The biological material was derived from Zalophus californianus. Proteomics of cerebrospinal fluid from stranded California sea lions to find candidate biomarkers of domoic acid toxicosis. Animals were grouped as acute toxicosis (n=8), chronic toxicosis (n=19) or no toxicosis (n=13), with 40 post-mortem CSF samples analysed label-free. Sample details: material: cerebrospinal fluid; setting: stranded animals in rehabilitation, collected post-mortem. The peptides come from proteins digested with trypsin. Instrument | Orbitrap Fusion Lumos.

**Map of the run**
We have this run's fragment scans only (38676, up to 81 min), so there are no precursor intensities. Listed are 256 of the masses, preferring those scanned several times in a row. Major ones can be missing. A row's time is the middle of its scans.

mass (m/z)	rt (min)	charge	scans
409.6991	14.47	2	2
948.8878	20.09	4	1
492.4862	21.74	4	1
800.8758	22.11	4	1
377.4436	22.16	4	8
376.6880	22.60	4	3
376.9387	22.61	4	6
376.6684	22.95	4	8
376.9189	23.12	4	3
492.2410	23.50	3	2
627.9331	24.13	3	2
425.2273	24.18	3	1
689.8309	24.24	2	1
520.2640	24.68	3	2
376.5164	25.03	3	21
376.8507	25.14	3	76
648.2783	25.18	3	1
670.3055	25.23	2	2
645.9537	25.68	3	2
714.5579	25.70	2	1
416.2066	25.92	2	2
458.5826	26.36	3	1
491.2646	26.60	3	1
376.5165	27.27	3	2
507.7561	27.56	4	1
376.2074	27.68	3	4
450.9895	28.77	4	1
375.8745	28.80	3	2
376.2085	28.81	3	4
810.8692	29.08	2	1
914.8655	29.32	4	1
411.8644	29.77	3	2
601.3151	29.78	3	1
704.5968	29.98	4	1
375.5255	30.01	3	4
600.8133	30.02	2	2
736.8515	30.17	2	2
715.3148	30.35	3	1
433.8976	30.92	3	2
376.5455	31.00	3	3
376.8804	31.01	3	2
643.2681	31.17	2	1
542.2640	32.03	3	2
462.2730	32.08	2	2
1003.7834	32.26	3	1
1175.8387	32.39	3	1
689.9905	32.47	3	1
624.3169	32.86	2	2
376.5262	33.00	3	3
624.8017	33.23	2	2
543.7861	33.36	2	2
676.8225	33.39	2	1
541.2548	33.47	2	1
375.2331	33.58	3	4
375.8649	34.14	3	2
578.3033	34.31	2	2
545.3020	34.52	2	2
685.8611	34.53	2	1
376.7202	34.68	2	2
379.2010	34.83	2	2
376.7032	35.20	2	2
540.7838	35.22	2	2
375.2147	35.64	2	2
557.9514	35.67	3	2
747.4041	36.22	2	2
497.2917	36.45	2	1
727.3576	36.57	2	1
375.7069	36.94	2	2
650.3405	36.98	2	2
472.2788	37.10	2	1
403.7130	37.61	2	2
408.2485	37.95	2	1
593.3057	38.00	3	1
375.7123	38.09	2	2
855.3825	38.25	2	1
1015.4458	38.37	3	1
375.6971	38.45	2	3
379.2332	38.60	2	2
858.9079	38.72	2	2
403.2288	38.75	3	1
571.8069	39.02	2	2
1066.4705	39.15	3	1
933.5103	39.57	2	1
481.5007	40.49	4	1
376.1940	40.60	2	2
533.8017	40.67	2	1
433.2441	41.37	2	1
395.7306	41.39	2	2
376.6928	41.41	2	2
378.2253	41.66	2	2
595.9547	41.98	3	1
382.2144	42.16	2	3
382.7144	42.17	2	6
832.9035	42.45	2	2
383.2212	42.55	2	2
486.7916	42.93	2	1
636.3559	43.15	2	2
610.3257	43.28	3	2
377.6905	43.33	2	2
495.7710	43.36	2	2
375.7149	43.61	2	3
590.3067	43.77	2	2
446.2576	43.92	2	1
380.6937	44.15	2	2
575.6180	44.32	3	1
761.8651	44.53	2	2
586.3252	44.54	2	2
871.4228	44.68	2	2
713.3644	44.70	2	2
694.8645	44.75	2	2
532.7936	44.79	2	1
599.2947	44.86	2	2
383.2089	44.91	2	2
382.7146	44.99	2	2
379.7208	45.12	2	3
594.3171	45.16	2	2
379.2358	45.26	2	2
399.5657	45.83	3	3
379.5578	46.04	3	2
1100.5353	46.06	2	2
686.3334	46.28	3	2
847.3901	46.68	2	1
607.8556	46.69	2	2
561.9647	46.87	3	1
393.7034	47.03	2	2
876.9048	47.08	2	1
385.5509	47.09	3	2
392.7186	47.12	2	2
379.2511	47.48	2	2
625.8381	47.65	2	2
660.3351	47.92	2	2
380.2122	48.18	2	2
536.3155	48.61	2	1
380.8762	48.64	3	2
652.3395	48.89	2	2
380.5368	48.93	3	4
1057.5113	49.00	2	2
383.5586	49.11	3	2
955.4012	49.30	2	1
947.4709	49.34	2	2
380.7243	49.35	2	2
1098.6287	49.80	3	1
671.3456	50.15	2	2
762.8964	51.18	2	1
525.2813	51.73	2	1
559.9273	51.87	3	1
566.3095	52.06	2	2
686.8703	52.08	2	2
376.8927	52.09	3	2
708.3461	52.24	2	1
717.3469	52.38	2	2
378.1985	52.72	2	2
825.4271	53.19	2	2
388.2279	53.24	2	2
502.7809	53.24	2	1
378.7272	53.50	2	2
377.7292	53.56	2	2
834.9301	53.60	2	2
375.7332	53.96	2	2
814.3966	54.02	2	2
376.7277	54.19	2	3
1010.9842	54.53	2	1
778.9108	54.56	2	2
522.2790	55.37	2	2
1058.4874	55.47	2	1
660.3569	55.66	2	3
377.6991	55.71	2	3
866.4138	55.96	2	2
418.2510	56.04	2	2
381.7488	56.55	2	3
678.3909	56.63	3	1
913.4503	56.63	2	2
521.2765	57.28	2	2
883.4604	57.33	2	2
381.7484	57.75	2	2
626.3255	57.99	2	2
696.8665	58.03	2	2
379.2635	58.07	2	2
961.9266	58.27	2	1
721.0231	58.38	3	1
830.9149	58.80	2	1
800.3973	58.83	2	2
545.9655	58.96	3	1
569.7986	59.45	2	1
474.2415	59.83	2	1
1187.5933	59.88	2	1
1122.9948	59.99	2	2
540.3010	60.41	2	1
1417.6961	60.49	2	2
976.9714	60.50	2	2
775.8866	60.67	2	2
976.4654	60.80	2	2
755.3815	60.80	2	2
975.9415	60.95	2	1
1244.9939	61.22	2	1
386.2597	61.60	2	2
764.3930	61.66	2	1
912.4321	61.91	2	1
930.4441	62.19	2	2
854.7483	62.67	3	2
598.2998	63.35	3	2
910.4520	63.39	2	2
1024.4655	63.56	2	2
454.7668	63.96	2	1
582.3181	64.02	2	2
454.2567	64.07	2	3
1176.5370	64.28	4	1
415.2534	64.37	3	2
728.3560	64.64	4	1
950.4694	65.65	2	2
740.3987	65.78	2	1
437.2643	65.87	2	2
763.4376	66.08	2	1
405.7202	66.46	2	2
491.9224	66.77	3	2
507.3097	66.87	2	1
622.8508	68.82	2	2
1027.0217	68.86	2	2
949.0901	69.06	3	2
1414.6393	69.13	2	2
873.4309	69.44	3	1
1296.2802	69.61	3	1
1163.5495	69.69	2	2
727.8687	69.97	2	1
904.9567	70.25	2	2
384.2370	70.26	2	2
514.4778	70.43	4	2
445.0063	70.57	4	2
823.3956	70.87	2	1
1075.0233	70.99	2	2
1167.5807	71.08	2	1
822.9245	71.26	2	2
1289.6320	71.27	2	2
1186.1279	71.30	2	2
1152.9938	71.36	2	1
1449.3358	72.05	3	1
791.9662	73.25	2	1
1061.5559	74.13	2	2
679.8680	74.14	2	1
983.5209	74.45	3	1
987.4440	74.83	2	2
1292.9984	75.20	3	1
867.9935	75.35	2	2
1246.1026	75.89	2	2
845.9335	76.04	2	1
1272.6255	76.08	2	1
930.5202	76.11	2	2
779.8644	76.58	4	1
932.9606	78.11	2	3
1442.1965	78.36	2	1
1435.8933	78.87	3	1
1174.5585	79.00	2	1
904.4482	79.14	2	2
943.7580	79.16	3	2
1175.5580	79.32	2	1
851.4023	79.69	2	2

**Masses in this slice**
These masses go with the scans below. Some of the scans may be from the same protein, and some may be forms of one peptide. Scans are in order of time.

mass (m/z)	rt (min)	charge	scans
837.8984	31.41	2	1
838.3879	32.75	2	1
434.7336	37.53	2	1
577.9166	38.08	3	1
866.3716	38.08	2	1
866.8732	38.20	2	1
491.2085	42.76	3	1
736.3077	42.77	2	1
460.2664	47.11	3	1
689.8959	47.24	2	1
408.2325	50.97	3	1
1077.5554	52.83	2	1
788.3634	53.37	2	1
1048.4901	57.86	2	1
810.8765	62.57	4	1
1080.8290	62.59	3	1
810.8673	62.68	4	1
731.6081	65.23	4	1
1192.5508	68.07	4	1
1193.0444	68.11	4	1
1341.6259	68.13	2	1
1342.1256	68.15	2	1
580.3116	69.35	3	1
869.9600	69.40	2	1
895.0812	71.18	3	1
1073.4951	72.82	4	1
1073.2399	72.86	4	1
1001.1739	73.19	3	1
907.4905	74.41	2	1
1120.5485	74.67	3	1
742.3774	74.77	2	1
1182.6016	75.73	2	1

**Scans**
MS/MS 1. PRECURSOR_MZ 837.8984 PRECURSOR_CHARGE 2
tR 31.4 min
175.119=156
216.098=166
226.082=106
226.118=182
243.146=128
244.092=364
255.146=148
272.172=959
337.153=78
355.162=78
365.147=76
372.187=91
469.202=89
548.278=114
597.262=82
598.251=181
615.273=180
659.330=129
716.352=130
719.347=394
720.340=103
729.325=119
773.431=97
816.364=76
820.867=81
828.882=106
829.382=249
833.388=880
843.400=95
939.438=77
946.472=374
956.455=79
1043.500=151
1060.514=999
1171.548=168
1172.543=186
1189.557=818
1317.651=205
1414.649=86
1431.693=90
Candidate: NENKENINGNFEPR
Confidence: secure
Interpreted peaks:
| m/z | ion |
|---|---|
| 1060.514 | y9 |
| 272.172 | y2 |
| 833.388 | y7 |
| 1189.557 | y10 |
| 719.347 | y6 |
| 946.472 | y8 |
| 244.092 | b2 |
| 829.382 | prec-NH3²⁺ |
| 1317.651 | y11 |
| 1172.543 | y10-H2O M+1 |
| 598.251 | b5-NH3 |
| 615.273 | b5 |
| 1171.548 | y10-H2O |
| 216.098 | a2 |
| 175.119 | y1 |
| 255.146 | y2-NH3 |
| 716.352 | y12²⁺ |
| 659.330 | y11²⁺ |
| 243.146 | internal-NK |
| 548.278 | y4 |
| 226.082 | b2-H2O |
| 828.882 | prec-H2O²⁺ |
| 372.187 | internal-ENK |
| 1431.693 | y12 |
| 469.202 | b4-NH3 |
| 597.262 | b5-H2O |
| 816.364 | y7-NH3 |

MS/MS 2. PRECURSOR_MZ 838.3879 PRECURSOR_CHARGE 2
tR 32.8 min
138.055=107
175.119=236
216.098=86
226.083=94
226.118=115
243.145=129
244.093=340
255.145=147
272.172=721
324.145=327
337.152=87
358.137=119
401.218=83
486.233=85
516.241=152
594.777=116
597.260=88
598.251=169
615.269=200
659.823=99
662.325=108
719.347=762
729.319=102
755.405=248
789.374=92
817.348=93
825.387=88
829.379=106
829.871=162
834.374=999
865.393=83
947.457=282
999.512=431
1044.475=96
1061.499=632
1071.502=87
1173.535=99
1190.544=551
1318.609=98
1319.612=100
Compared with scan 1, the neutral mass is about 0.98 Da heavier. The peaks in common include that scan's b2, b5, y1, y2 and y6. Moved by the same mass, divided by the ion's charge: scan 1's y7 to 834.374, y8 to 947.457, y9 to 1061.499, y10 to 1190.544, y11²⁺ to 659.823.
Candidate: NENKENIN(deam)GNFEPR
Confidence: secure
Interpreted peaks:
| m/z | ion |
|---|---|
| 834.374 | y7 |
| 719.347 | y6 |
| 272.172 | y2 |
| 1061.499 | y9 |
| 1190.544 | y10 |
| 244.093 | b2 |
| 947.457 | y8 |
| 175.119 | y1 |
| 615.269 | b5 |
| 598.251 | b5-NH3 |
| 829.871 | prec-NH3²⁺ |
| 255.145 | y2-NH3 |
| 243.145 | internal-NK |
| 358.137 | b3 |
| 662.325 | y5 |
| 829.379 | prec-H2O²⁺ |
| 729.319 | b6 |
| 659.823 | y11²⁺ |
| 1044.475 | y9-NH3 |
| 226.083 | b2-H2O |
| 817.348 | y7-NH3 |
| 597.260 | b5-H2O |
| 216.098 | a2 |
| 486.233 | b4 |
| 401.218 | y3 |

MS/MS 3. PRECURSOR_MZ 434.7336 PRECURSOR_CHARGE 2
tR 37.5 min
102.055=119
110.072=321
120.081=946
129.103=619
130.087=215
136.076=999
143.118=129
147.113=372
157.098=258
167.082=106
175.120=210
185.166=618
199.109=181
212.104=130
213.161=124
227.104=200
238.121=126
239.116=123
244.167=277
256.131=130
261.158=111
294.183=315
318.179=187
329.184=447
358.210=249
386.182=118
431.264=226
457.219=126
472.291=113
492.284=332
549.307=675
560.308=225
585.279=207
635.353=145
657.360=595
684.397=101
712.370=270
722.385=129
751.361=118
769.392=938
Candidate: VGYGPTFK
Confidence: secure
Interpreted peaks:
| m/z | ion |
|---|---|
| 136.076 | imm Y |
| 120.081 | imm F |
| 769.392 | y7 |
| 549.307 | y5 |
| 129.103 | a2 |
| 147.113 | y1 |
| 492.284 | y4 |
| 294.183 | y2 |
| 712.370 | y6 |
| 157.098 | b2 |
| 130.087 | y1-NH3 |
| 199.109 | internal-PT |
| 256.131 | internal-GPT |
| 238.121 | internal-GPT-H2O |

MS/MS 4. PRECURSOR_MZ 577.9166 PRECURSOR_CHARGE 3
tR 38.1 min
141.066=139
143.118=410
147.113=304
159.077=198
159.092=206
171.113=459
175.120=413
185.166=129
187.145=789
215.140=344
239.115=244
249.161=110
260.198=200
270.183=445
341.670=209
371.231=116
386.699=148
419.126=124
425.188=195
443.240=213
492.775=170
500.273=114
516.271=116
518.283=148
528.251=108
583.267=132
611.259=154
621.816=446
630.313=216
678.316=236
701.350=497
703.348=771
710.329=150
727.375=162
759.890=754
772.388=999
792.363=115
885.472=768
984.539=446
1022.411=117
Candidate: GETHWVDDNC(cam)EEIK
Confidence: secure
Interpreted peaks:
| m/z | ion |
|---|---|
| 147.113 | y1 |
| 678.316 | y5 |
| 159.092 | imm W |
| 260.198 | y2 |
| 159.077 | a2 |
| 611.259 | b5 |
| 710.329 | b6 |
| 518.283 | y4 |
| 583.267 | a5 |
| 1022.411 | y8 |
| 371.231 | y3-H2O |
| 792.363 | y6 |
| 500.273 | y4-H2O |
Further peaks fit a co-eluting peptide: AVVLAANHFGR [z=2] - b2 171.113, y1 175.120, b3 270.183, y4 516.271, y5 630.313, y6 701.350, y7 772.388, y8 885.472, y9 984.539

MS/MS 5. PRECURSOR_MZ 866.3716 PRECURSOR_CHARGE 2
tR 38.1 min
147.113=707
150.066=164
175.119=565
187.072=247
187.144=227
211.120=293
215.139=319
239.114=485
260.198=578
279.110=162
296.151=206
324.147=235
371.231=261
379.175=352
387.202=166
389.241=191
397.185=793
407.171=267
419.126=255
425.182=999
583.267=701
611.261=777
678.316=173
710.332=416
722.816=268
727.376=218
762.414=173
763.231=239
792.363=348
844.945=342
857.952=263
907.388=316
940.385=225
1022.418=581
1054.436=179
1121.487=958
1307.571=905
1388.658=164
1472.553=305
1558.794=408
The same neutral mass as scan 4, in a different charge state and at about the same time. Recurring here: scan 4's b5, b6, y1, y2, y5, y6 and y8.
Candidate: GETHWVDDNC(cam)EEIK
Confidence: secure
Interpreted peaks:
| m/z | ion |
|---|---|
| 425.182 | b4 |
| 1121.487 | y9 |
| 1307.571 | y10 |
| 397.185 | a4 |
| 611.261 | b5 |
| 147.113 | y1 |
| 583.267 | a5 |
| 1022.418 | y8 |
| 260.198 | y2 |
| 239.114 | internal-TH |
| 710.332 | b6 |
| 792.363 | y6 |
| 907.388 | y7 |
| 1472.553 | b12 |
| 211.120 | internal-TH-CO |
| 722.816 | y11²⁺ |
| 407.171 | b4-H2O |
| 371.231 | y3-H2O |
| 419.126 | internal-C(cam)EE |
| 187.072 | b2 |
| 324.147 | internal-HW |
| 940.385 | b8 |
| 296.151 | internal-HW-CO |
| 389.241 | y3 |
| 1054.436 | b9 |
| 678.316 | y5 |

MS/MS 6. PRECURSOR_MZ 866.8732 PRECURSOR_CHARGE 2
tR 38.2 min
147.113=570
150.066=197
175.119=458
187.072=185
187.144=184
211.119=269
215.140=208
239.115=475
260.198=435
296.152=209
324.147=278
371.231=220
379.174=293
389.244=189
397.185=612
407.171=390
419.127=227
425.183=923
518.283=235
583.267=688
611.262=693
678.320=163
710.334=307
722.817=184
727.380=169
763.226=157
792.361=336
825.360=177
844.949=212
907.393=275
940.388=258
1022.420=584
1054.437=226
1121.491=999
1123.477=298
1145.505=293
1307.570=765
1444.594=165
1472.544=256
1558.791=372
Candidate: GETHWVDDNC(cam)EEIK as its M+1 isotope
Confidence: secure
Interpreted peaks:
| m/z | ion |
|---|---|
| 1121.491 | y9 |
| 425.183 | b4 |
| 1307.570 | y10 |
| 611.262 | b5 |
| 583.267 | a5 |
| 397.185 | a4 |
| 1022.420 | y8 |
| 147.113 | y1 |
| 239.115 | internal-TH |
| 260.198 | y2 |
| 407.171 | b4-H2O |
| 792.361 | y6 |
| 710.334 | b6 |
| 324.147 | internal-HW |
| 907.393 | y7 |
| 211.119 | internal-TH-CO |
| 940.388 | b8 |
| 1472.544 | b12 |
| 518.283 | y4 |
| 419.127 | internal-C(cam)EE |
| 1054.437 | b9 |
| 371.231 | y3-H2O |
| 296.152 | internal-HW-CO |
| 389.244 | y3 |
| 187.072 | b2 |
| 722.817 | y11²⁺ |
| 825.360 | b7 |
| 678.320 | y5 |

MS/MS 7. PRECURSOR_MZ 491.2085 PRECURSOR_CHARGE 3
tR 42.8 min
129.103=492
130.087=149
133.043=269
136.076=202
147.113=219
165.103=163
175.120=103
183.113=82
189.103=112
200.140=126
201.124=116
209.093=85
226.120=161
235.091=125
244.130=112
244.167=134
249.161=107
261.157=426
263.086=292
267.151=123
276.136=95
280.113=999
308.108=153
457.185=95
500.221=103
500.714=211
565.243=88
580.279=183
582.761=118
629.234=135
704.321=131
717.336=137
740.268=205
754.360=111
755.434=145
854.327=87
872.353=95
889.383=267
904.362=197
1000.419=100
Candidate: C(cam)FFQGDHGFDNK
Confidence: secure
Interpreted peaks:
| m/z | ion |
|---|---|
| 280.113 | a2 |
| 129.103 | y1-H2O |
| 261.157 | y2 |
| 133.043 | a1 |
| 889.383 | y8 |
| 147.113 | y1 |
| 500.714 | y9-NH3²⁺ |
| 580.279 | y5 |
| 308.108 | b2 |
| 130.087 | y1-NH3 |
| 717.336 | y6 |
| 582.761 | y10²⁺ |
| 244.130 | y2-NH3 |
| 500.221 | y9-H2O²⁺ |
| 1000.419 | y9-NH3 |
| 872.353 | y8-NH3 |
| 276.136 | internal-FQ |
| 457.185 | internal-DHGF |

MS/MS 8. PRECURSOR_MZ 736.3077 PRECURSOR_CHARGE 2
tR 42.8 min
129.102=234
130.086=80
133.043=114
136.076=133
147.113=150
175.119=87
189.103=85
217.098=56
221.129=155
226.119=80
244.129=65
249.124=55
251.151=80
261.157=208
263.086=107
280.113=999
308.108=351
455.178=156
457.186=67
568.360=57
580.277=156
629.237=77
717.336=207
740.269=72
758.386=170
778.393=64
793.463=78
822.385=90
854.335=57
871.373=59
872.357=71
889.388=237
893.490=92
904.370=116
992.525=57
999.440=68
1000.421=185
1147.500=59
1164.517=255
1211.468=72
The same neutral mass as scan 7, at another charge and at about the same time. The peaks in common include scan 7's b2, y1, y2, y5, y6 and y8.
Candidate: C(cam)FFQGDHGFDNK
Confidence: secure
Interpreted peaks:
| m/z | ion |
|---|---|
| 280.113 | a2 |
| 308.108 | b2 |
| 1164.517 | y10 |
| 889.388 | y8 |
| 129.102 | y1-H2O |
| 261.157 | y2 |
| 717.336 | y6 |
| 1000.421 | y9-NH3 |
| 580.277 | y5 |
| 455.178 | b3 |
| 147.113 | y1 |
| 133.043 | a1 |
| 130.086 | y1-NH3 |
| 1211.468 | b10 |
| 872.357 | y8-NH3 |
| 999.440 | y9-H2O |
| 457.186 | internal-DHGF |
| 244.129 | y2-NH3 |
| 1147.500 | y10-NH3 |
| 871.373 | y8-H2O |

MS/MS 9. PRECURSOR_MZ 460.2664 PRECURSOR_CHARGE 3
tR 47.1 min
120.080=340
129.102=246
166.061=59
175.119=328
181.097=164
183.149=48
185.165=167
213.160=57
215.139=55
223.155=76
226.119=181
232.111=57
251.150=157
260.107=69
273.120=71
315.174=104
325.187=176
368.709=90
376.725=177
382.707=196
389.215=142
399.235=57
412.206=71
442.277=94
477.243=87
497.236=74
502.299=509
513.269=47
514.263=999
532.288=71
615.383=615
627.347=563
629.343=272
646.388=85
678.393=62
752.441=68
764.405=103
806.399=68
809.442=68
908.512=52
Candidate: RIEDIHLLVDR
Confidence: secure
Interpreted peaks:
| m/z | ion |
|---|---|
| 514.263 | b4 |
| 615.383 | y5 |
| 627.347 | b5 |
| 502.299 | y4 |
| 175.119 | y1 |
| 382.707 | b6²⁺ |
| 376.725 | y6²⁺ |
| 185.165 | internal-LV-CO |
| 251.150 | internal-IH |
| 389.215 | y3 |
| 764.405 | b6 |
| 223.155 | internal-IH-CO |
| 497.236 | b4-NH3 |
| 273.120 | y2-NH3 |
| 752.441 | y6 |
| 213.160 | internal-LV |
| 399.235 | b3 |

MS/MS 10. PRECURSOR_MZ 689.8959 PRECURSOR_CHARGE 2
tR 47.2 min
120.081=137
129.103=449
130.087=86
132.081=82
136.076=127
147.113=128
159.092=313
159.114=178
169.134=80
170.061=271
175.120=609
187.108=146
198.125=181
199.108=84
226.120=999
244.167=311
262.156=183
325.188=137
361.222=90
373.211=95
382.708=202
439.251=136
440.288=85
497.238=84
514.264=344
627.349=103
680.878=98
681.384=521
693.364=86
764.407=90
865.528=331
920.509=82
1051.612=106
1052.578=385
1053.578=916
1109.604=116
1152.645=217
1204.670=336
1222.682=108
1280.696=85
The same neutral mass as scan 9, at another charge and at about the same time. Shared peaks include scan 9's b4, b5, b6, b6²⁺ and y1.
Candidate: RIEDIHLLVDR
Confidence: secure
Interpreted peaks:
| m/z | ion |
|---|---|
| 175.120 | y1 |
| 681.384 | prec-NH3²⁺ |
| 514.264 | b4 |
| 1204.670 | b10 |
| 865.528 | y7 |
| 382.708 | b6²⁺ |
| 439.251 | b7²⁺ |
| 1109.604 | y9 |
| 1222.682 | y10 |
| 627.349 | b5 |
| 764.407 | b6 |
| 497.238 | b4-NH3 |

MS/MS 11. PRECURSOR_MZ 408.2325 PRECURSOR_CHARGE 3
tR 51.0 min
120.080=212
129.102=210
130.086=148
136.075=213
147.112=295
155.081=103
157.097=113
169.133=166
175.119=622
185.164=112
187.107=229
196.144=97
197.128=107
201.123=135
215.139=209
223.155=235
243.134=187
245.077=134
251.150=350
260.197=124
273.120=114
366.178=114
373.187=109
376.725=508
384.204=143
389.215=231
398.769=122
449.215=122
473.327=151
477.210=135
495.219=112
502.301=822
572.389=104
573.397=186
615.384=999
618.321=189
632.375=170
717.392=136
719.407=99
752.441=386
Against scan 9, this peptide measures about 156.10 Da lighter. Recurring here: that scan's y1, y3, y4, y5, y6 and y6²⁺. Shifted by that mass: that scan's b3 to 243.134 (b2 here).
Candidate: IEDIHLLVDR
Confidence: secure
Interpreted peaks:
| m/z | ion |
|---|---|
| 615.384 | y5 |
| 502.301 | y4 |
| 175.119 | y1 |
| 376.725 | y6²⁺ |
| 752.441 | y6 |
| 251.150 | internal-IH |
| 223.155 | internal-IH-CO |
| 389.215 | y3 |
| 215.139 | a2 |
| 243.134 | b2 |
| 245.077 | internal-ED |
| 366.178 | internal-DIH |
| 273.120 | y2-NH3 |
| 495.219 | internal-EDIH |

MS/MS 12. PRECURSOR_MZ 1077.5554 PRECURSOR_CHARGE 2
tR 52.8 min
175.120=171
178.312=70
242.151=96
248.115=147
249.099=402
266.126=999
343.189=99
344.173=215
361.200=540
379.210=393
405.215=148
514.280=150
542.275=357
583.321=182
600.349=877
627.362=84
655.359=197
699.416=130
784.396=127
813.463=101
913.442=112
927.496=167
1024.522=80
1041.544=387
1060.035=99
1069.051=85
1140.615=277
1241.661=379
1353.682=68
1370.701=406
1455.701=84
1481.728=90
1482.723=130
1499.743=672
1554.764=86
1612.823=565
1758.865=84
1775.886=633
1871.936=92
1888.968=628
Candidate: HQLYIEETVNNNVPTNLR
Confidence: secure
Interpreted peaks:
| m/z | ion |
|---|---|
| 266.126 | b2 |
| 600.349 | y5 |
| 1499.743 | y13 |
| 1775.886 | y15 |
| 1888.968 | y16 |
| 1612.823 | y14 |
| 361.200 | b3-H2O |
| 1370.701 | y12 |
| 249.099 | b2-NH3 |
| 379.210 | b3 |
| 1041.544 | y9 |
| 1241.661 | y11 |
| 542.275 | b4 |
| 1140.615 | y10 |
| 655.359 | b5 |
| 583.321 | y5-NH3 |
| 175.120 | y1 |
| 927.496 | y8 |
| 514.280 | a4 |
| 405.215 | internal-QLY |
| 248.115 | b2-H2O |
| 699.416 | y6 |
| 1482.723 | y13-NH3 |
| 784.396 | b6 |
| 913.442 | b7 |
| 813.463 | y7 |
| 242.151 | internal-QL |
| 1871.936 | y16-NH3 |
| 1481.728 | y13-H2O |
| 1554.764 | b13 |
| 1069.051 | prec-NH3²⁺ |
| 1455.701 | b12 |
| 1758.865 | y15-NH3 |
| 627.362 | a5 |
| 1024.522 | y9-NH3 |
| 1353.682 | y12-NH3 |

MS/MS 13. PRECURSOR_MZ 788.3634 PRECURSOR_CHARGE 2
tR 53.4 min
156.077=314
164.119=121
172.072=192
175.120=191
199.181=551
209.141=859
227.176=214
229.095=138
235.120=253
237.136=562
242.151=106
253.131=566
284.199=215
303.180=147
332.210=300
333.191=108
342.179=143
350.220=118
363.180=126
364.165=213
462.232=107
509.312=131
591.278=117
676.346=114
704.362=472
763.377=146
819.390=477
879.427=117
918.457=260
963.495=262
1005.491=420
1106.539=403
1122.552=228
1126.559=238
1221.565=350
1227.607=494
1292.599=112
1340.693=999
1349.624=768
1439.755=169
Candidate: NGGETSEMYLIQPH
Confidence: uncertain
Interpreted peaks:
| m/z | ion |
|---|---|
| 253.131 | y2 |
| 156.077 | y1 |
| 235.120 | y2-H2O |
| 364.165 | y3-NH3 |
| 172.072 | b2 |
| 229.095 | b3 |
| 363.180 | y3-H2O |

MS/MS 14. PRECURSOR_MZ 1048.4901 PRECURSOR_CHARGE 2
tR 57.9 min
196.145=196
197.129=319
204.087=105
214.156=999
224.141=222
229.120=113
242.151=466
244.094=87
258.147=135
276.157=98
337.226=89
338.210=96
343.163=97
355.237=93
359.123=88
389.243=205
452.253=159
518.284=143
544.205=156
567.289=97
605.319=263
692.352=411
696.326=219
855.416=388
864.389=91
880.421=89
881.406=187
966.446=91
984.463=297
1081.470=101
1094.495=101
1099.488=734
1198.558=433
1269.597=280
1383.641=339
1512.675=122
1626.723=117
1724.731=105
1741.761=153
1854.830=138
Candidate: QIIDNENAVDEYSSELEK
Confidence: secure
Interpreted peaks:
| m/z | ion |
|---|---|
| 214.156 | a2 |
| 1099.488 | y9 |
| 242.151 | b2 |
| 1198.558 | y10 |
| 692.352 | y6 |
| 855.416 | y7 |
| 1383.641 | y12 |
| 984.463 | y8 |
| 1269.597 | y11 |
| 605.319 | y5 |
| 224.141 | b2-H2O |
| 696.326 | b6-NH3 |
| 389.243 | y3 |
| 881.406 | b8-NH3 |
| 452.253 | b4-H2O |
| 1741.761 | y15 |
| 518.284 | y4 |
| 1854.830 | y16 |
| 258.147 | y2-H2O |
| 1512.675 | y13 |
| 1626.723 | y14 |
| 229.120 | internal-ID |
| 1724.731 | y15-NH3 |
| 1081.470 | y9-H2O |
| 276.157 | y2 |
| 343.163 | internal-IDN |
| 567.289 | b5-NH3 |
| 338.210 | b3-NH3 |
| 355.237 | b3 |
| 966.446 | y8-H2O |
| 880.421 | b8-H2O |
| 337.226 | b3-H2O |
| 359.123 | internal-DNE |
| 244.094 | internal-NE |

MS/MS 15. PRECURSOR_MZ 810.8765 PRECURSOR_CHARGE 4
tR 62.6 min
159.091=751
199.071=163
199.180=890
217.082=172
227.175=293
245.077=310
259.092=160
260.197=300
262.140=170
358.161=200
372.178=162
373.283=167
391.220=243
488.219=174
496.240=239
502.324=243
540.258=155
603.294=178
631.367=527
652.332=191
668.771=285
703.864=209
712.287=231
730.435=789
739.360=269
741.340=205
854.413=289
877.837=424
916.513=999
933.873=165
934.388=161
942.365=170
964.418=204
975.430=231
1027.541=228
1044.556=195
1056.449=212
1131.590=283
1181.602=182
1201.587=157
Candidate: IIPHRPDNEESC(cam)NSSEDESQWVEELIK
Confidence: probable
Interpreted peaks:
| m/z | ion |
|---|---|
| 916.513 | y7 |
| 199.180 | a2 |
| 730.435 | y6 |
| 159.091 | imm W |
| 631.367 | y5 |
| 245.077 | internal-ED |
| 260.197 | y2 |
| 227.175 | b2 |
| 391.220 | internal-PHR |
| 502.324 | y4 |
| 1027.541 | y8-NH3 |
| 358.161 | internal-VEE |
| 217.082 | internal-ES |
| 373.283 | y3 |
| 199.071 | internal-ES-H2O |
| 372.178 | internal-EEL |
| 259.092 | internal-EE |
| 1201.587 | b10 |

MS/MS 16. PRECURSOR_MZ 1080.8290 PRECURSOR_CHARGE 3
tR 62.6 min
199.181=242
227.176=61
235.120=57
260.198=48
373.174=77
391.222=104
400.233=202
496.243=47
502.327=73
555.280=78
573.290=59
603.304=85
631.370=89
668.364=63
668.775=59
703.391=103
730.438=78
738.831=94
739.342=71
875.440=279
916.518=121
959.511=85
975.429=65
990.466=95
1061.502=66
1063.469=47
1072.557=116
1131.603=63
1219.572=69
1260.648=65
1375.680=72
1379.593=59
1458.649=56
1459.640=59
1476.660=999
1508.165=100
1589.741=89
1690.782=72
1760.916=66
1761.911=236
Same neutral mass as scan 15, at another charge and at about the same time. The peaks in common include scan 15's b2, y2, y4, y5, y6 and y7.
Candidate: IIPHRPDNEESC(cam)NSSEDESQWVEELIK
Confidence: probable
Interpreted peaks:
| m/z | ion |
|---|---|
| 199.181 | a2 |
| 916.518 | y7 |
| 1072.557 | b9 |
| 391.222 | internal-PHR |
| 631.370 | y5 |
| 603.304 | internal-PHRPD |
| 730.438 | y6 |
| 502.327 | y4 |
| 1375.680 | y11 |
| 1260.648 | y10 |
| 1131.603 | y9 |
| 227.176 | b2 |
| 260.198 | y2 |

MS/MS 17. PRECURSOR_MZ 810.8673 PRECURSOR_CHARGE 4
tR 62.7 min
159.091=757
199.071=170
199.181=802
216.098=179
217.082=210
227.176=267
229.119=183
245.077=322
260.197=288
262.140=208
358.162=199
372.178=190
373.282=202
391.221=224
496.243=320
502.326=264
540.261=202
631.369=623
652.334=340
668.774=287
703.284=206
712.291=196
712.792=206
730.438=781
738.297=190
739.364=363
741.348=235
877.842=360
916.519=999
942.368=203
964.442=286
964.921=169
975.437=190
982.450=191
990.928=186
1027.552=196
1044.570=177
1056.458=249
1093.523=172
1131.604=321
Same neutral mass as scan 16, in a different charge state and at about the same time. Recurring here: that scan's b2, y2, y4, y5, y6, y7 and y9.
Candidate: IIPHRPDNEESC(cam)NSSEDESQWVEELIK
Confidence: probable
Interpreted peaks:
| m/z | ion |
|---|---|
| 916.519 | y7 |
| 199.181 | a2 |
| 730.438 | y6 |
| 159.091 | imm W |
| 631.369 | y5 |
| 245.077 | internal-ED |
| 1131.604 | y9 |
| 260.197 | y2 |
| 227.176 | b2 |
| 502.326 | y4 |
| 391.221 | internal-PHR |
| 217.082 | internal-ES |
| 373.282 | y3 |
| 358.162 | internal-VEE |
| 1027.552 | y8-NH3 |
| 372.178 | internal-EEL |
| 990.928 | b17²⁺ |
| 229.119 | internal-VE |
| 216.098 | internal-SQ |
| 1044.570 | y8 |
| 199.071 | internal-ES-H2O |

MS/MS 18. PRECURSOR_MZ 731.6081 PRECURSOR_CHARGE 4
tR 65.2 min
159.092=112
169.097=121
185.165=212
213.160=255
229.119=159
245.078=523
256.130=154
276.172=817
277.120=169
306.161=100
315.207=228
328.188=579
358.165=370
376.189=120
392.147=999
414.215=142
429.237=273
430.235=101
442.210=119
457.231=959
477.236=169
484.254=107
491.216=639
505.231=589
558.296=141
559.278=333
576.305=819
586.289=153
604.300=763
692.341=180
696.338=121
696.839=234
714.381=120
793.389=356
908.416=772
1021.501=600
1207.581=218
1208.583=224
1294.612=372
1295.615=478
Candidate: NGVNVISGPIFDYDYDGLHDTQDKIK
Confidence: uncertain
Interpreted peaks:
| m/z | ion |
|---|---|
| 484.254 | b5 |
Further peaks fit a co-eluting peptide: APSWIDTGLSEMR [z=2] - b2 169.097, b3 256.130, y2 306.161, b4 442.210, y6 692.341, y7 793.389, y8 908.416, y9 1021.501, y10 1207.581, y11 1294.612

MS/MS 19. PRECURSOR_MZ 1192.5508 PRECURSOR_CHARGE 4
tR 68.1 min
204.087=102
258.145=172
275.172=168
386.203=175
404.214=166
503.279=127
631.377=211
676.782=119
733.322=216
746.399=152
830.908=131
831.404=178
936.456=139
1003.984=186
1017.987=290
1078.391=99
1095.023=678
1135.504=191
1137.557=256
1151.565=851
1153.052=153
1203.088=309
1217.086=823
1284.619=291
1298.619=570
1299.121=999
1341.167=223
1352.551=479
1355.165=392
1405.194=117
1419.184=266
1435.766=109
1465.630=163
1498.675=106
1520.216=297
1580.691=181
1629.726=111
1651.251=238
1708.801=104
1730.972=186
Candidate: TNTFRPTMPEEVTRPNYPGIMYLQSDFDLGC(cam)NC(cam)DDKVEQK as its M+1 isotope
Confidence: probable
Interpreted peaks:
| m/z | ion |
|---|---|
| 1299.121 | b22²⁺ M+1 |
| 1151.565 | b20²⁺ |
| 1217.086 | b21²⁺ |
| 1095.023 | b19²⁺ |
| 1298.619 | b22²⁺ |
| 1352.551 | y11 |
| 1355.165 | b23²⁺ |
| 1520.216 | b26²⁺ |
| 1017.987 | b17²⁺ |
| 1419.184 | b24²⁺ |
| 1651.251 | b28²⁺ |
| 733.322 | y12²⁺ |
| 631.377 | y5 |
| 1135.504 | y9 |
| 831.404 | b14²⁺ M+1 |
| 386.203 | y3-H2O |
| 258.145 | y2-NH3 |
| 275.172 | y2 |
| 404.214 | y3 |
| 1465.630 | y12 |
| 746.399 | y6 |
| 936.456 | b16²⁺ |
| 830.908 | b14²⁺ |
| 503.279 | y4 |
| 676.782 | y11²⁺ |

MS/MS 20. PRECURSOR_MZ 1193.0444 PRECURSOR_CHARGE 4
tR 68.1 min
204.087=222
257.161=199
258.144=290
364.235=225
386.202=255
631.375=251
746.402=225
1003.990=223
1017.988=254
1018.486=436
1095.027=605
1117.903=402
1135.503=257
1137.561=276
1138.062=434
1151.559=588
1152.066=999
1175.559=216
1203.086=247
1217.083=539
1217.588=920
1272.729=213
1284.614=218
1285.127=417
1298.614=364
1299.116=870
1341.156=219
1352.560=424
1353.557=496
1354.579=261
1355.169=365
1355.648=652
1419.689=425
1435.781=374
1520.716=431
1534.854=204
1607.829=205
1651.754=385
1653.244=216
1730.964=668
Candidate: TNTFRPTMPEEVTRPNYPGIMYLQ(deam)SDFDLGC(cam)NC(cam)DDKVEQK as its M+2 isotope
Confidence: favoured
Other possibilities: TNTFRPTMPEEVTRPN(deam)YPGIMYLQSDFDLGC(cam)NC(cam)DDKVEQK as its M+2 isotope [outside chance]
Interpreted peaks for the first candidate:
| m/z | ion |
|---|---|
| 1152.066 | b20²⁺ M+1 |
| 1217.588 | b21²⁺ M+1 |
| 1299.116 | b22²⁺ M+1 |
| 1095.027 | b19²⁺ |
| 1151.559 | b20²⁺ |
| 1217.083 | b21²⁺ |
| 1353.557 | y11 M+1 |
| 1018.486 | b17²⁺ M+1 |
| 1520.716 | b26²⁺ |
| 1419.689 | b24²⁺ |
| 1352.560 | y11 |
| 1651.754 | b28²⁺ |
| 1355.169 | b23²⁺ |
| 1298.614 | b22²⁺ |
| 258.144 | y2-NH3 |
| 1135.503 | y9 |
| 386.202 | y3-H2O |
| 1017.988 | b17²⁺ |
| 631.375 | y5 |
| 746.402 | y6 |
| 1175.559 | b10 |
| 257.161 | y2-H2O |

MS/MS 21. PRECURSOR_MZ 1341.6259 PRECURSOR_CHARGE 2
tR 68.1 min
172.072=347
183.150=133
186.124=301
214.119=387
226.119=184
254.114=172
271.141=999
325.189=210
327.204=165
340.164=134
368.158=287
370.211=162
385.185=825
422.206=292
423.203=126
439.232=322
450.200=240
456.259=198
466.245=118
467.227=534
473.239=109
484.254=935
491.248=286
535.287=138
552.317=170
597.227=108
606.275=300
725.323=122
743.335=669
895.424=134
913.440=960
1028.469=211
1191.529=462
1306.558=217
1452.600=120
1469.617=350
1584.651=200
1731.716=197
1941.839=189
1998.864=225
Candidate: NGVNVISGPIFDYDYDGLHDTQDK
Confidence: secure
Interpreted peaks:
| m/z | ion |
|---|---|
| 271.141 | b3 |
| 913.440 | y8 |
| 484.254 | b5 |
| 385.185 | b4 |
| 743.335 | y6 |
| 467.227 | b5-NH3 |
| 1191.529 | y10 |
| 214.119 | internal-VN |
| 1469.617 | y12 |
| 172.072 | b2 |
| 186.124 | internal-VN-CO |
| 606.275 | y5 |
| 368.158 | b4-NH3 |
| 491.248 | y4 |
| 1998.864 | y17 |
| 1306.558 | y11 |
| 1028.469 | y9 |
| 1584.651 | y13 |
| 456.259 | a5 |
| 1731.716 | y14 |
| 254.114 | b3-NH3 |
| 327.204 | internal-NVI |
| 370.211 | internal-GVNV |
| 895.424 | y8-H2O |
| 423.203 | internal-DGLH |
| 725.323 | y6-H2O |
| 1452.600 | y12-NH3 |
| 466.245 | b5-H2O |
| 473.239 | y4-H2O |

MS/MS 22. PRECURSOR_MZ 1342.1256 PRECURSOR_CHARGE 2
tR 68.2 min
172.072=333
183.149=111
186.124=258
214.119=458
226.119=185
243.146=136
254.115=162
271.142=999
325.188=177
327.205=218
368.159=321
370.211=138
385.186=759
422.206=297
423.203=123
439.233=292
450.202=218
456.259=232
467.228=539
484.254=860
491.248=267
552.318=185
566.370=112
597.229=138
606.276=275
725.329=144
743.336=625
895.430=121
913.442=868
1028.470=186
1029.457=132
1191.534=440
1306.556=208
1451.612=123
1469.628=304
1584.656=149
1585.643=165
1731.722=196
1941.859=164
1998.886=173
Candidate: NGVNVISGPIFDYDYDGLHDTQDK as its M+1 isotope
Confidence: secure
Interpreted peaks:
| m/z | ion |
|---|---|
| 271.142 | b3 |
| 913.442 | y8 |
| 484.254 | b5 |
| 385.186 | b4 |
| 743.336 | y6 |
| 467.228 | b5-NH3 |
| 214.119 | internal-VN |
| 1191.534 | y10 |
| 172.072 | b2 |
| 368.159 | b4-NH3 |
| 1469.628 | y12 |
| 606.276 | y5 |
| 491.248 | y4 |
| 186.124 | internal-VN-CO |
| 456.259 | a5 |
| 327.205 | internal-NVI |
| 1306.556 | y11 |
| 1731.722 | y14 |
| 1028.470 | y9 |
| 1998.886 | y17 |
| 1941.859 | y16 |
| 254.115 | b3-NH3 |
| 1584.656 | y13 |
| 725.329 | y6-H2O |
| 370.211 | internal-GVNV |
| 243.146 | a3 |
| 1451.612 | y12-H2O |
| 423.203 | internal-DGLH |
| 895.430 | y8-H2O |

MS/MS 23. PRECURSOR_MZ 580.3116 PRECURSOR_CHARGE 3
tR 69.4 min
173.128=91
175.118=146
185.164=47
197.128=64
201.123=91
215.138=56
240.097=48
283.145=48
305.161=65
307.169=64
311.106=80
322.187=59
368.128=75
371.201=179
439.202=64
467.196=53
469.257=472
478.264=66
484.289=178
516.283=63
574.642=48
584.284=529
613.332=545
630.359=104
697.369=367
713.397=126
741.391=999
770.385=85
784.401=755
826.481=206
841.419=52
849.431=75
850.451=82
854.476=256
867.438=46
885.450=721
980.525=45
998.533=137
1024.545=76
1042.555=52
Candidate: VRDIEQLTSLDFFR
Confidence: secure
Interpreted peaks:
| m/z | ion |
|---|---|
| 741.391 | b6 |
| 784.401 | y6 |
| 885.450 | y7 |
| 613.332 | b5 |
| 584.284 | y4 |
| 469.257 | y3 |
| 697.369 | y5 |
| 854.476 | b7 |
| 826.481 | a7 |
| 371.201 | b3 |
| 484.289 | b4 |
| 175.118 | y1 |
| 998.533 | y8 |
| 713.397 | a6 |
| 173.128 | internal-SL-CO |
| 201.123 | internal-SL |
| 1024.545 | b9-H2O |
| 478.264 | b8²⁺ |
| 305.161 | y2-NH3 |
| 307.169 | b5²⁺ |
| 197.128 | internal-LT-H2O |
| 322.187 | y2 |
| 215.138 | internal-LT |
| 1042.555 | b9 |
| 867.438 | y7-H2O |
| 980.525 | y8-H2O |

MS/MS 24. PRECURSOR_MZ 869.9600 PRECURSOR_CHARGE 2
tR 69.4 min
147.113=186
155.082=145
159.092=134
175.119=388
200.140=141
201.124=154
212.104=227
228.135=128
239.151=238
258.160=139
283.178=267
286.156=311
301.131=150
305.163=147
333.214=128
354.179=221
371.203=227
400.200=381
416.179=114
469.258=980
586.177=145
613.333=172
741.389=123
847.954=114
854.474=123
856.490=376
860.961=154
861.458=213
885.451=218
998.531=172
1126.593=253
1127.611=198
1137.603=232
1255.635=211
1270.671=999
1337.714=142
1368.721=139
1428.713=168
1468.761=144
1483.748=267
Same neutral mass as scan 23, in a different charge state and at about the same time. Shared peaks include scan 23's b3, b5, b6, b7, y1, y3, y7 and y8.
Candidate: VRDIEQLTSLDFFR
Confidence: secure
Interpreted peaks:
| m/z | ion |
|---|---|
| 1270.671 | b11 |
| 469.258 | y3 |
| 175.119 | y1 |
| 1483.748 | y12 |
| 1126.593 | y9 |
| 239.151 | b2-NH3 |
| 371.203 | b3 |
| 354.179 | b3-NH3 |
| 885.451 | y7 |
| 861.458 | prec-NH3²⁺ |
| 1255.635 | y10 |
| 998.531 | y8 |
| 613.333 | b5 |
| 860.961 | prec-H2O²⁺ |
| 201.124 | internal-SL |
| 305.163 | y2-NH3 |
| 1368.721 | y11 |
| 854.474 | b7 |
| 741.389 | b6 |

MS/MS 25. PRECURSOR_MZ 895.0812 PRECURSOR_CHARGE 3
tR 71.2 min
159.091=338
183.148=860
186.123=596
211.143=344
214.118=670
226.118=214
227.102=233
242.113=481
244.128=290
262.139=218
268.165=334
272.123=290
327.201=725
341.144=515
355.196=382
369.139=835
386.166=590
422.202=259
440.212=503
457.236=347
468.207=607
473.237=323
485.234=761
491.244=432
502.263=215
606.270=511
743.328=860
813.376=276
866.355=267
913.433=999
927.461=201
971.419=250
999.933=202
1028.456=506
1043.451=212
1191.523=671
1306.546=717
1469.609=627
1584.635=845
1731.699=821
Compared with scan 21, this peptide measures about 0.98 Da heavier. Shared peaks include that scan's y6, y8, y9, y10, y11, y12, y13 and y14. Shifted by that mass: scan 21's b3 to 272.123, b4 to 386.166, b5 to 485.234.
Candidate: N(deam)GVNVISGPIFDYDYDGLHDTQDK
Confidence: probable
Interpreted peaks:
| m/z | ion |
|---|---|
| 913.433 | y8 |
| 183.148 | internal-PI-CO |
| 743.328 | y6 |
| 1584.635 | y13 |
| 369.139 | b4-NH3 |
| 1731.699 | y14 |
| 485.234 | b5 |
| 327.201 | internal-NVI |
| 1306.546 | y11 |
| 1191.523 | y10 |
| 214.118 | internal-VN |
| 1469.609 | y12 |
| 468.207 | b5-NH3 |
| 186.123 | internal-VN-CO |
| 386.166 | b4 |
| 606.270 | y5 |
| 1028.456 | y9 |
| 242.113 | internal-SGP |
| 491.244 | y4 |
| 355.196 | internal-ISGP |
| 457.236 | a5 |
| 211.143 | internal-PI |
| 268.165 | internal-GPI |
| 473.237 | y4-H2O |
| 272.123 | b3 |
| 244.128 | a3 |
| 866.355 | y14²⁺ |
| 971.419 | y16²⁺ |
| 262.139 | y2 |
| 1043.451 | y18²⁺ |
| 999.933 | y17²⁺ |

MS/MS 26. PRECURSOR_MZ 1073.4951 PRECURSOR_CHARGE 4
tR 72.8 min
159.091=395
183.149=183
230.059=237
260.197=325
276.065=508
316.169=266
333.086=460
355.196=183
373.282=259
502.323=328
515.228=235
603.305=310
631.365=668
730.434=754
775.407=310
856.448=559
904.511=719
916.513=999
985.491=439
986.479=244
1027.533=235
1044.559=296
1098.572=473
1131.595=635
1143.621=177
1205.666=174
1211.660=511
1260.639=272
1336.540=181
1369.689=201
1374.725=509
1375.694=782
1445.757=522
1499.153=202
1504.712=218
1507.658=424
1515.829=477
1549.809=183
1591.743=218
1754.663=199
Candidate: C(cam)DGPLSVSSFIIPHRPDNEESC(cam)NSSEDESQWVEELIK as its M+1 isotope
Confidence: probable
Interpreted peaks:
| m/z | ion |
|---|---|
| 916.513 | y7 |
| 730.434 | y6 |
| 631.365 | y5 |
| 1131.595 | y9 |
| 276.065 | b2 |
| 333.086 | b3 |
| 1507.658 | y25²⁺ |
| 159.091 | imm W |
| 502.323 | y4 |
| 260.197 | y2 |
| 1044.559 | y8 |
| 1260.639 | y10 |
| 373.282 | y3 |
| 1027.533 | y8-NH3 |
| 1591.743 | y13 |
| 1504.712 | y12 |
| 1499.153 | y25-NH3²⁺ |
| 355.196 | internal-GPLS |

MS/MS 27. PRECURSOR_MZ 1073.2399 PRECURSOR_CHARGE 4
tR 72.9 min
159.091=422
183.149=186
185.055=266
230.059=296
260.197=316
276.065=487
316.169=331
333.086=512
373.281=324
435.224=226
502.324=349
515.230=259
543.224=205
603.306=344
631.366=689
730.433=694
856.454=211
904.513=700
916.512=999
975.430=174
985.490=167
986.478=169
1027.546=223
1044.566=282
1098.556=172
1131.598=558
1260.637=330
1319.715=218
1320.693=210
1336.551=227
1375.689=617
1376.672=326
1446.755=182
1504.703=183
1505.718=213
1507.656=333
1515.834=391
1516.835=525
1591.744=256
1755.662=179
Against scan 15, the neutral mass is about 1049.45 Da heavier. Recurring here: scan 15's y2, y3, y4, y5, y6 and y7.
Candidate: C(cam)DGPLSVSSFIIPHRPDNEESC(cam)NSSEDESQWVEELIK
Confidence: probable
Interpreted peaks:
| m/z | ion |
|---|---|
| 916.512 | y7 |
| 730.433 | y6 |
| 631.366 | y5 |
| 1375.689 | y11 |
| 1131.598 | y9 |
| 333.086 | b3 |
| 276.065 | b2 |
| 159.091 | imm W |
| 502.324 | y4 |
| 1507.656 | y25²⁺ |
| 1260.637 | y10 |
| 373.281 | y3 |
| 260.197 | y2 |
| 1044.566 | y8 |
| 515.230 | a5 |
| 1591.744 | y13 |
| 435.224 | internal-SSFI |
| 1027.546 | y8-NH3 |
| 1505.718 | y12 M+1 |
| 543.224 | b5 |
| 1504.703 | y12 |

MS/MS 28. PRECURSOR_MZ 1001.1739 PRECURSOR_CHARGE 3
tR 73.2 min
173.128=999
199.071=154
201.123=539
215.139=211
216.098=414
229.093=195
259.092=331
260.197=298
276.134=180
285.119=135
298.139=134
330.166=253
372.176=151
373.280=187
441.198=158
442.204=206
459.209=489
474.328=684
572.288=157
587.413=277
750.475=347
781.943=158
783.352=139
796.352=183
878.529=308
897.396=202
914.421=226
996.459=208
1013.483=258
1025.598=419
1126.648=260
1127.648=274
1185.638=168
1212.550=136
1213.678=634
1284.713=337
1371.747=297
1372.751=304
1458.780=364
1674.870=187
Candidate: SIEELNNNVESVSQSSASTFQYITLLK
Confidence: secure
Interpreted peaks:
| m/z | ion |
|---|---|
| 173.128 | a2 |
| 474.328 | y4 |
| 1213.678 | y10 |
| 201.123 | b2 |
| 459.209 | b4 |
| 1025.598 | y8 |
| 216.098 | internal-SQ |
| 1458.780 | y13 |
| 750.475 | y6 |
| 1284.713 | y11 |
| 259.092 | internal-EE |
| 878.529 | y7 |
| 1372.751 | y12 M+1 |
| 260.197 | y2 |
| 1371.747 | y12 |
| 587.413 | y5 |
| 1127.648 | y9 M+1 |
| 1126.648 | y9 |
| 1013.483 | b9 |
| 330.166 | b3 |
| 914.421 | b8 |
| 215.139 | internal-IT |
| 996.459 | b9-NH3 |
| 442.204 | internal-NNNV |
| 897.396 | b8-NH3 |
| 229.093 | internal-NN |
| 373.280 | y3 |
| 276.134 | internal-FQ |
| 441.198 | b4-H2O |
| 572.288 | b5 |
| 372.176 | internal-IEE |
| 783.352 | b7-NH3 |
| 1212.550 | b11-NH3 |

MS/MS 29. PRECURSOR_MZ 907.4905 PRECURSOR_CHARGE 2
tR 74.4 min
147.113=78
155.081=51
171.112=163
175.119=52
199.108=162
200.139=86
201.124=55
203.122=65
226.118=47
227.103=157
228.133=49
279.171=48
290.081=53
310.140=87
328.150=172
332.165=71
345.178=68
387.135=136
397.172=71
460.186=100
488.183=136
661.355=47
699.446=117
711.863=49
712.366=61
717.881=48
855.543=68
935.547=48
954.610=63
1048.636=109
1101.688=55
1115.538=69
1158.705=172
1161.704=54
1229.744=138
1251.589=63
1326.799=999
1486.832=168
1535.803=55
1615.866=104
Candidate: TPEC(cam)PAGFVRPPLIIF
Confidence: secure
Interpreted peaks:
| m/z | ion |
|---|---|
| 1326.799 | y12 |
| 328.150 | b3 |
| 1158.705 | y10 |
| 1486.832 | y13 |
| 171.112 | a2 |
| 199.108 | b2 |
| 227.103 | internal-PE |
| 1229.744 | y11 |
| 387.135 | internal-PEC(cam) |
| 488.183 | b4 |
| 699.446 | y6 |
| 1615.866 | y14 |
| 460.186 | a4 |
| 310.140 | b3-H2O |
| 1115.538 | b10 |
| 855.543 | y7 |
| 954.610 | y8 |
| 712.366 | b13²⁺ M+1 |
| 1535.803 | b14 |
| 1101.688 | y9 |
| 290.081 | internal-EC(cam) |
| 711.863 | b13²⁺ |
| 279.171 | y2 |
| 226.118 | internal-PAG |

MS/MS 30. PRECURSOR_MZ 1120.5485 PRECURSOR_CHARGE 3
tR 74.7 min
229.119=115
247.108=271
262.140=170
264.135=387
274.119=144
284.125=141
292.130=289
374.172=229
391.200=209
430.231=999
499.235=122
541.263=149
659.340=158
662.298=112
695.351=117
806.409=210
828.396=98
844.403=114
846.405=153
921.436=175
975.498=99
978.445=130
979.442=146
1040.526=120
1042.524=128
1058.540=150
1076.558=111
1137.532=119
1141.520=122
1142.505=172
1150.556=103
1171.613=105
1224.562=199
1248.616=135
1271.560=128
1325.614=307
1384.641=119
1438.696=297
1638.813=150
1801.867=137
Candidate: QYVEGSSIPVPTHYYSILTSCLDFTQPADK
Confidence: secure
Interpreted peaks:
| m/z | ion |
|---|---|
| 430.231 | y4 |
| 264.135 | a2 |
| 1325.614 | y12 |
| 1438.696 | y13 |
| 292.130 | b2 |
| 374.172 | b3-NH3 |
| 806.409 | y7 |
| 391.200 | b3 |
| 1224.562 | y11 |
| 921.436 | y8 |
| 262.140 | y2 |
| 659.340 | y6 |
| 846.405 | b8-H2O |
| 1638.813 | y15 |
| 541.263 | y5-NH3 |
| 274.119 | b2-H2O |
| 284.125 | internal-PAD |
| 1801.867 | y16 |
| 1248.616 | y22²⁺ |
| 1042.524 | b10-H2O |
| 499.235 | internal-PTHY |
| 1137.532 | y10 |
| 695.351 | internal-PVPTHY |
| 229.119 | internal-VE |
| 662.298 | internal-PTHYY |
| 1150.556 | y20²⁺ |

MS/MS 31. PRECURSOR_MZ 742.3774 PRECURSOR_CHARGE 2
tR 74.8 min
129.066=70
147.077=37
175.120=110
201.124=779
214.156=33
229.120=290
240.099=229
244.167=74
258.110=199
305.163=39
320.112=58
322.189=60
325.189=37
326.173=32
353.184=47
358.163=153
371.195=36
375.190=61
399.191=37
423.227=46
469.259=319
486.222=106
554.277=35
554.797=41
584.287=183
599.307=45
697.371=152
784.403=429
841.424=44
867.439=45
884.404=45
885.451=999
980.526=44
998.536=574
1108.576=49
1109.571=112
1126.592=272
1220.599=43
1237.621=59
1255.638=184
Against scan 24, this peptide measures about 255.17 Da lighter. Shared peaks include that scan's y1, y3, y7, y8, y9 and y10. Shifted by that mass: that scan's b5 to 358.163 (b3 here), b6 to 486.222 (b4 here), b7 to 599.307 (b5 here).
Candidate: DIEQLTSLDFFR
Confidence: secure
Interpreted peaks:
| m/z | ion |
|---|---|
| 885.451 | y7 |
| 201.124 | a2 |
| 998.536 | y8 |
| 784.403 | y6 |
| 469.259 | y3 |
| 229.120 | b2 |
| 1126.592 | y9 |
| 240.099 | internal-EQ-H2O |
| 258.110 | internal-EQ |
| 1255.638 | y10 |
| 584.287 | y4 |
| 358.163 | b3 |
| 697.371 | y5 |
| 1109.571 | y9-NH3 |
| 175.120 | y1 |
| 486.222 | b4 |
| 322.189 | y2 |
| 1237.621 | y10-H2O |
| 1108.576 | y9-H2O |
| 353.184 | internal-IEQ-H2O |
| 599.307 | b5 |
| 867.439 | y7-H2O |
| 980.526 | y8-H2O |
| 554.797 | y9-H2O²⁺ |
| 305.163 | y2-NH3 |
| 371.195 | internal-IEQ |

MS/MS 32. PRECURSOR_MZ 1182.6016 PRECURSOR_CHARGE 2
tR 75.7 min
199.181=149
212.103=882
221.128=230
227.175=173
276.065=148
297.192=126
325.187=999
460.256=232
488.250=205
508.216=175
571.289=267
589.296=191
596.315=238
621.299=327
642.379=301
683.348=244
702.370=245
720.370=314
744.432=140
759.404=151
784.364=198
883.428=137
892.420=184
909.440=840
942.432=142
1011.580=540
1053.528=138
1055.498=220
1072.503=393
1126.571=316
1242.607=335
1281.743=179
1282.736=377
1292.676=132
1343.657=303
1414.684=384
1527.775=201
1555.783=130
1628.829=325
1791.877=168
Candidate: TFPNLYTLATGLYPESHGIVGN
Confidence: probable
Interpreted peaks:
| m/z | ion |
|---|---|
| 325.187 | internal-PNL |
| 909.440 | y9 |
| 1072.503 | y10 |
| 1414.684 | y14 |
| 1242.607 | y12 |
| 621.299 | internal-PESHGI |
| 1628.829 | y16 |
| 1343.657 | y13 |
| 683.348 | y7 |
| 596.315 | y6 |
| 221.128 | a2 |
| 488.250 | internal-PNLY |
| 1527.775 | y15 |
| 589.296 | internal-PNLYT |
| 892.420 | y9-NH3 |
| 508.216 | internal-PESHG |
| 1791.877 | y17 |
| 1292.676 | b12 |

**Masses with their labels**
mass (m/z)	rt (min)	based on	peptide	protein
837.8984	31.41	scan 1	NENKENINGNFEPR	ENPP2
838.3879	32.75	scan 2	NENKENIN(deam)GNFEPR	ENPP2
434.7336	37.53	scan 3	VGYGPTFK	ENPP2
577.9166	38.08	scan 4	GETHWVDDNC(cam)EEIK	ENPP2
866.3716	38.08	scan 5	GETHWVDDNC(cam)EEIK	ENPP2
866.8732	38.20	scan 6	GETHWVDDNC(cam)EEIK as its M+1 isotope	ENPP2
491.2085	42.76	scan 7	C(cam)FFQGDHGFDNK	ENPP2
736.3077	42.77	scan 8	C(cam)FFQGDHGFDNK	ENPP2
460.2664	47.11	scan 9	RIEDIHLLVDR	ENPP2
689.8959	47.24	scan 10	RIEDIHLLVDR	ENPP2
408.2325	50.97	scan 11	IEDIHLLVDR	ENPP2
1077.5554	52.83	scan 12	HQLYIEETVNNNVPTNLR	FGB
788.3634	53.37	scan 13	NGGETSEMYLIQPH (uncertain)	FGB, if the peptide is right
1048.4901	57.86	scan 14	QIIDNENAVDEYSSELEK	FGB
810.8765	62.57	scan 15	IIPHRPDNEESC(cam)NSSEDESQWVEELIK	ENPP2
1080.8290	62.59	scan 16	IIPHRPDNEESC(cam)NSSEDESQWVEELIK	ENPP2
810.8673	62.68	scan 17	IIPHRPDNEESC(cam)NSSEDESQWVEELIK	ENPP2
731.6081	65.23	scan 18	NGVNVISGPIFDYDYDGLHDTQDKIK (uncertain)	ENPP2, if the peptide is right
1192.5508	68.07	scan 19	TNTFRPTMPEEVTRPNYPGIMYLQSDFDLGC(cam)NC(cam)DDKVEQK as its M+1 isotope	ENPP2
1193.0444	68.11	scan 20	TNTFRPTMPEEVTRPNYPGIMYLQ(deam)SDFDLGC(cam)NC(cam)DDKVEQK as its M+2 isotope (uncertain)	ENPP2
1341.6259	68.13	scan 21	NGVNVISGPIFDYDYDGLHDTQDK	ENPP2
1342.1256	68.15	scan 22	NGVNVISGPIFDYDYDGLHDTQDK as its M+1 isotope	ENPP2
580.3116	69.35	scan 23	VRDIEQLTSLDFFR	ENPP2
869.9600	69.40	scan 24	VRDIEQLTSLDFFR	ENPP2
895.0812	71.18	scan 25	N(deam)GVNVISGPIFDYDYDGLHDTQDK	ENPP2
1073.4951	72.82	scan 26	C(cam)DGPLSVSSFIIPHRPDNEESC(cam)NSSEDESQWVEELIK as its M+1 isotope	ENPP2
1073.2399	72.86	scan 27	C(cam)DGPLSVSSFIIPHRPDNEESC(cam)NSSEDESQWVEELIK	ENPP2
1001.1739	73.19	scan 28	SIEELNNNVESVSQSSASTFQYITLLK	FGB
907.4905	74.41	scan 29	TPEC(cam)PAGFVRPPLIIF	ENPP2
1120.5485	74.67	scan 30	QYVEGSSIPVPTHYYSILTSCLDFTQPADK	ENPP2
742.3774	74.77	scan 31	DIEQLTSLDFFR	ENPP2
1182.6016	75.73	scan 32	TFPNLYTLATGLYPESHGIVGN	ENPP2

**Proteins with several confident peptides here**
- Scans 1, 2, 3, 4, 5, 6, 7, 8, 9, 10, 11, 15, 16, 17, 19, 20, 21, 22, 23, 24, 25, 26, 27, 29, 30, 31 and 32: 15 peptides of Autotaxin (ENPP2, A0A6J2B4H1). These scans cover residues 140-169, 210-231, 440-450, 469-480, 489-496, 537-576, 604-617, 754-777, 780-846 and 852-865 of its 888 residues. Scan 18 may belong here too.
- Scans 12, 14 and 28: 3 peptides of Fibrinogen beta chain (FGB, A0A6J2DE39). These scans cover residues 119-145 and 154-189 of its 484 residues. Scan 13 may belong here too.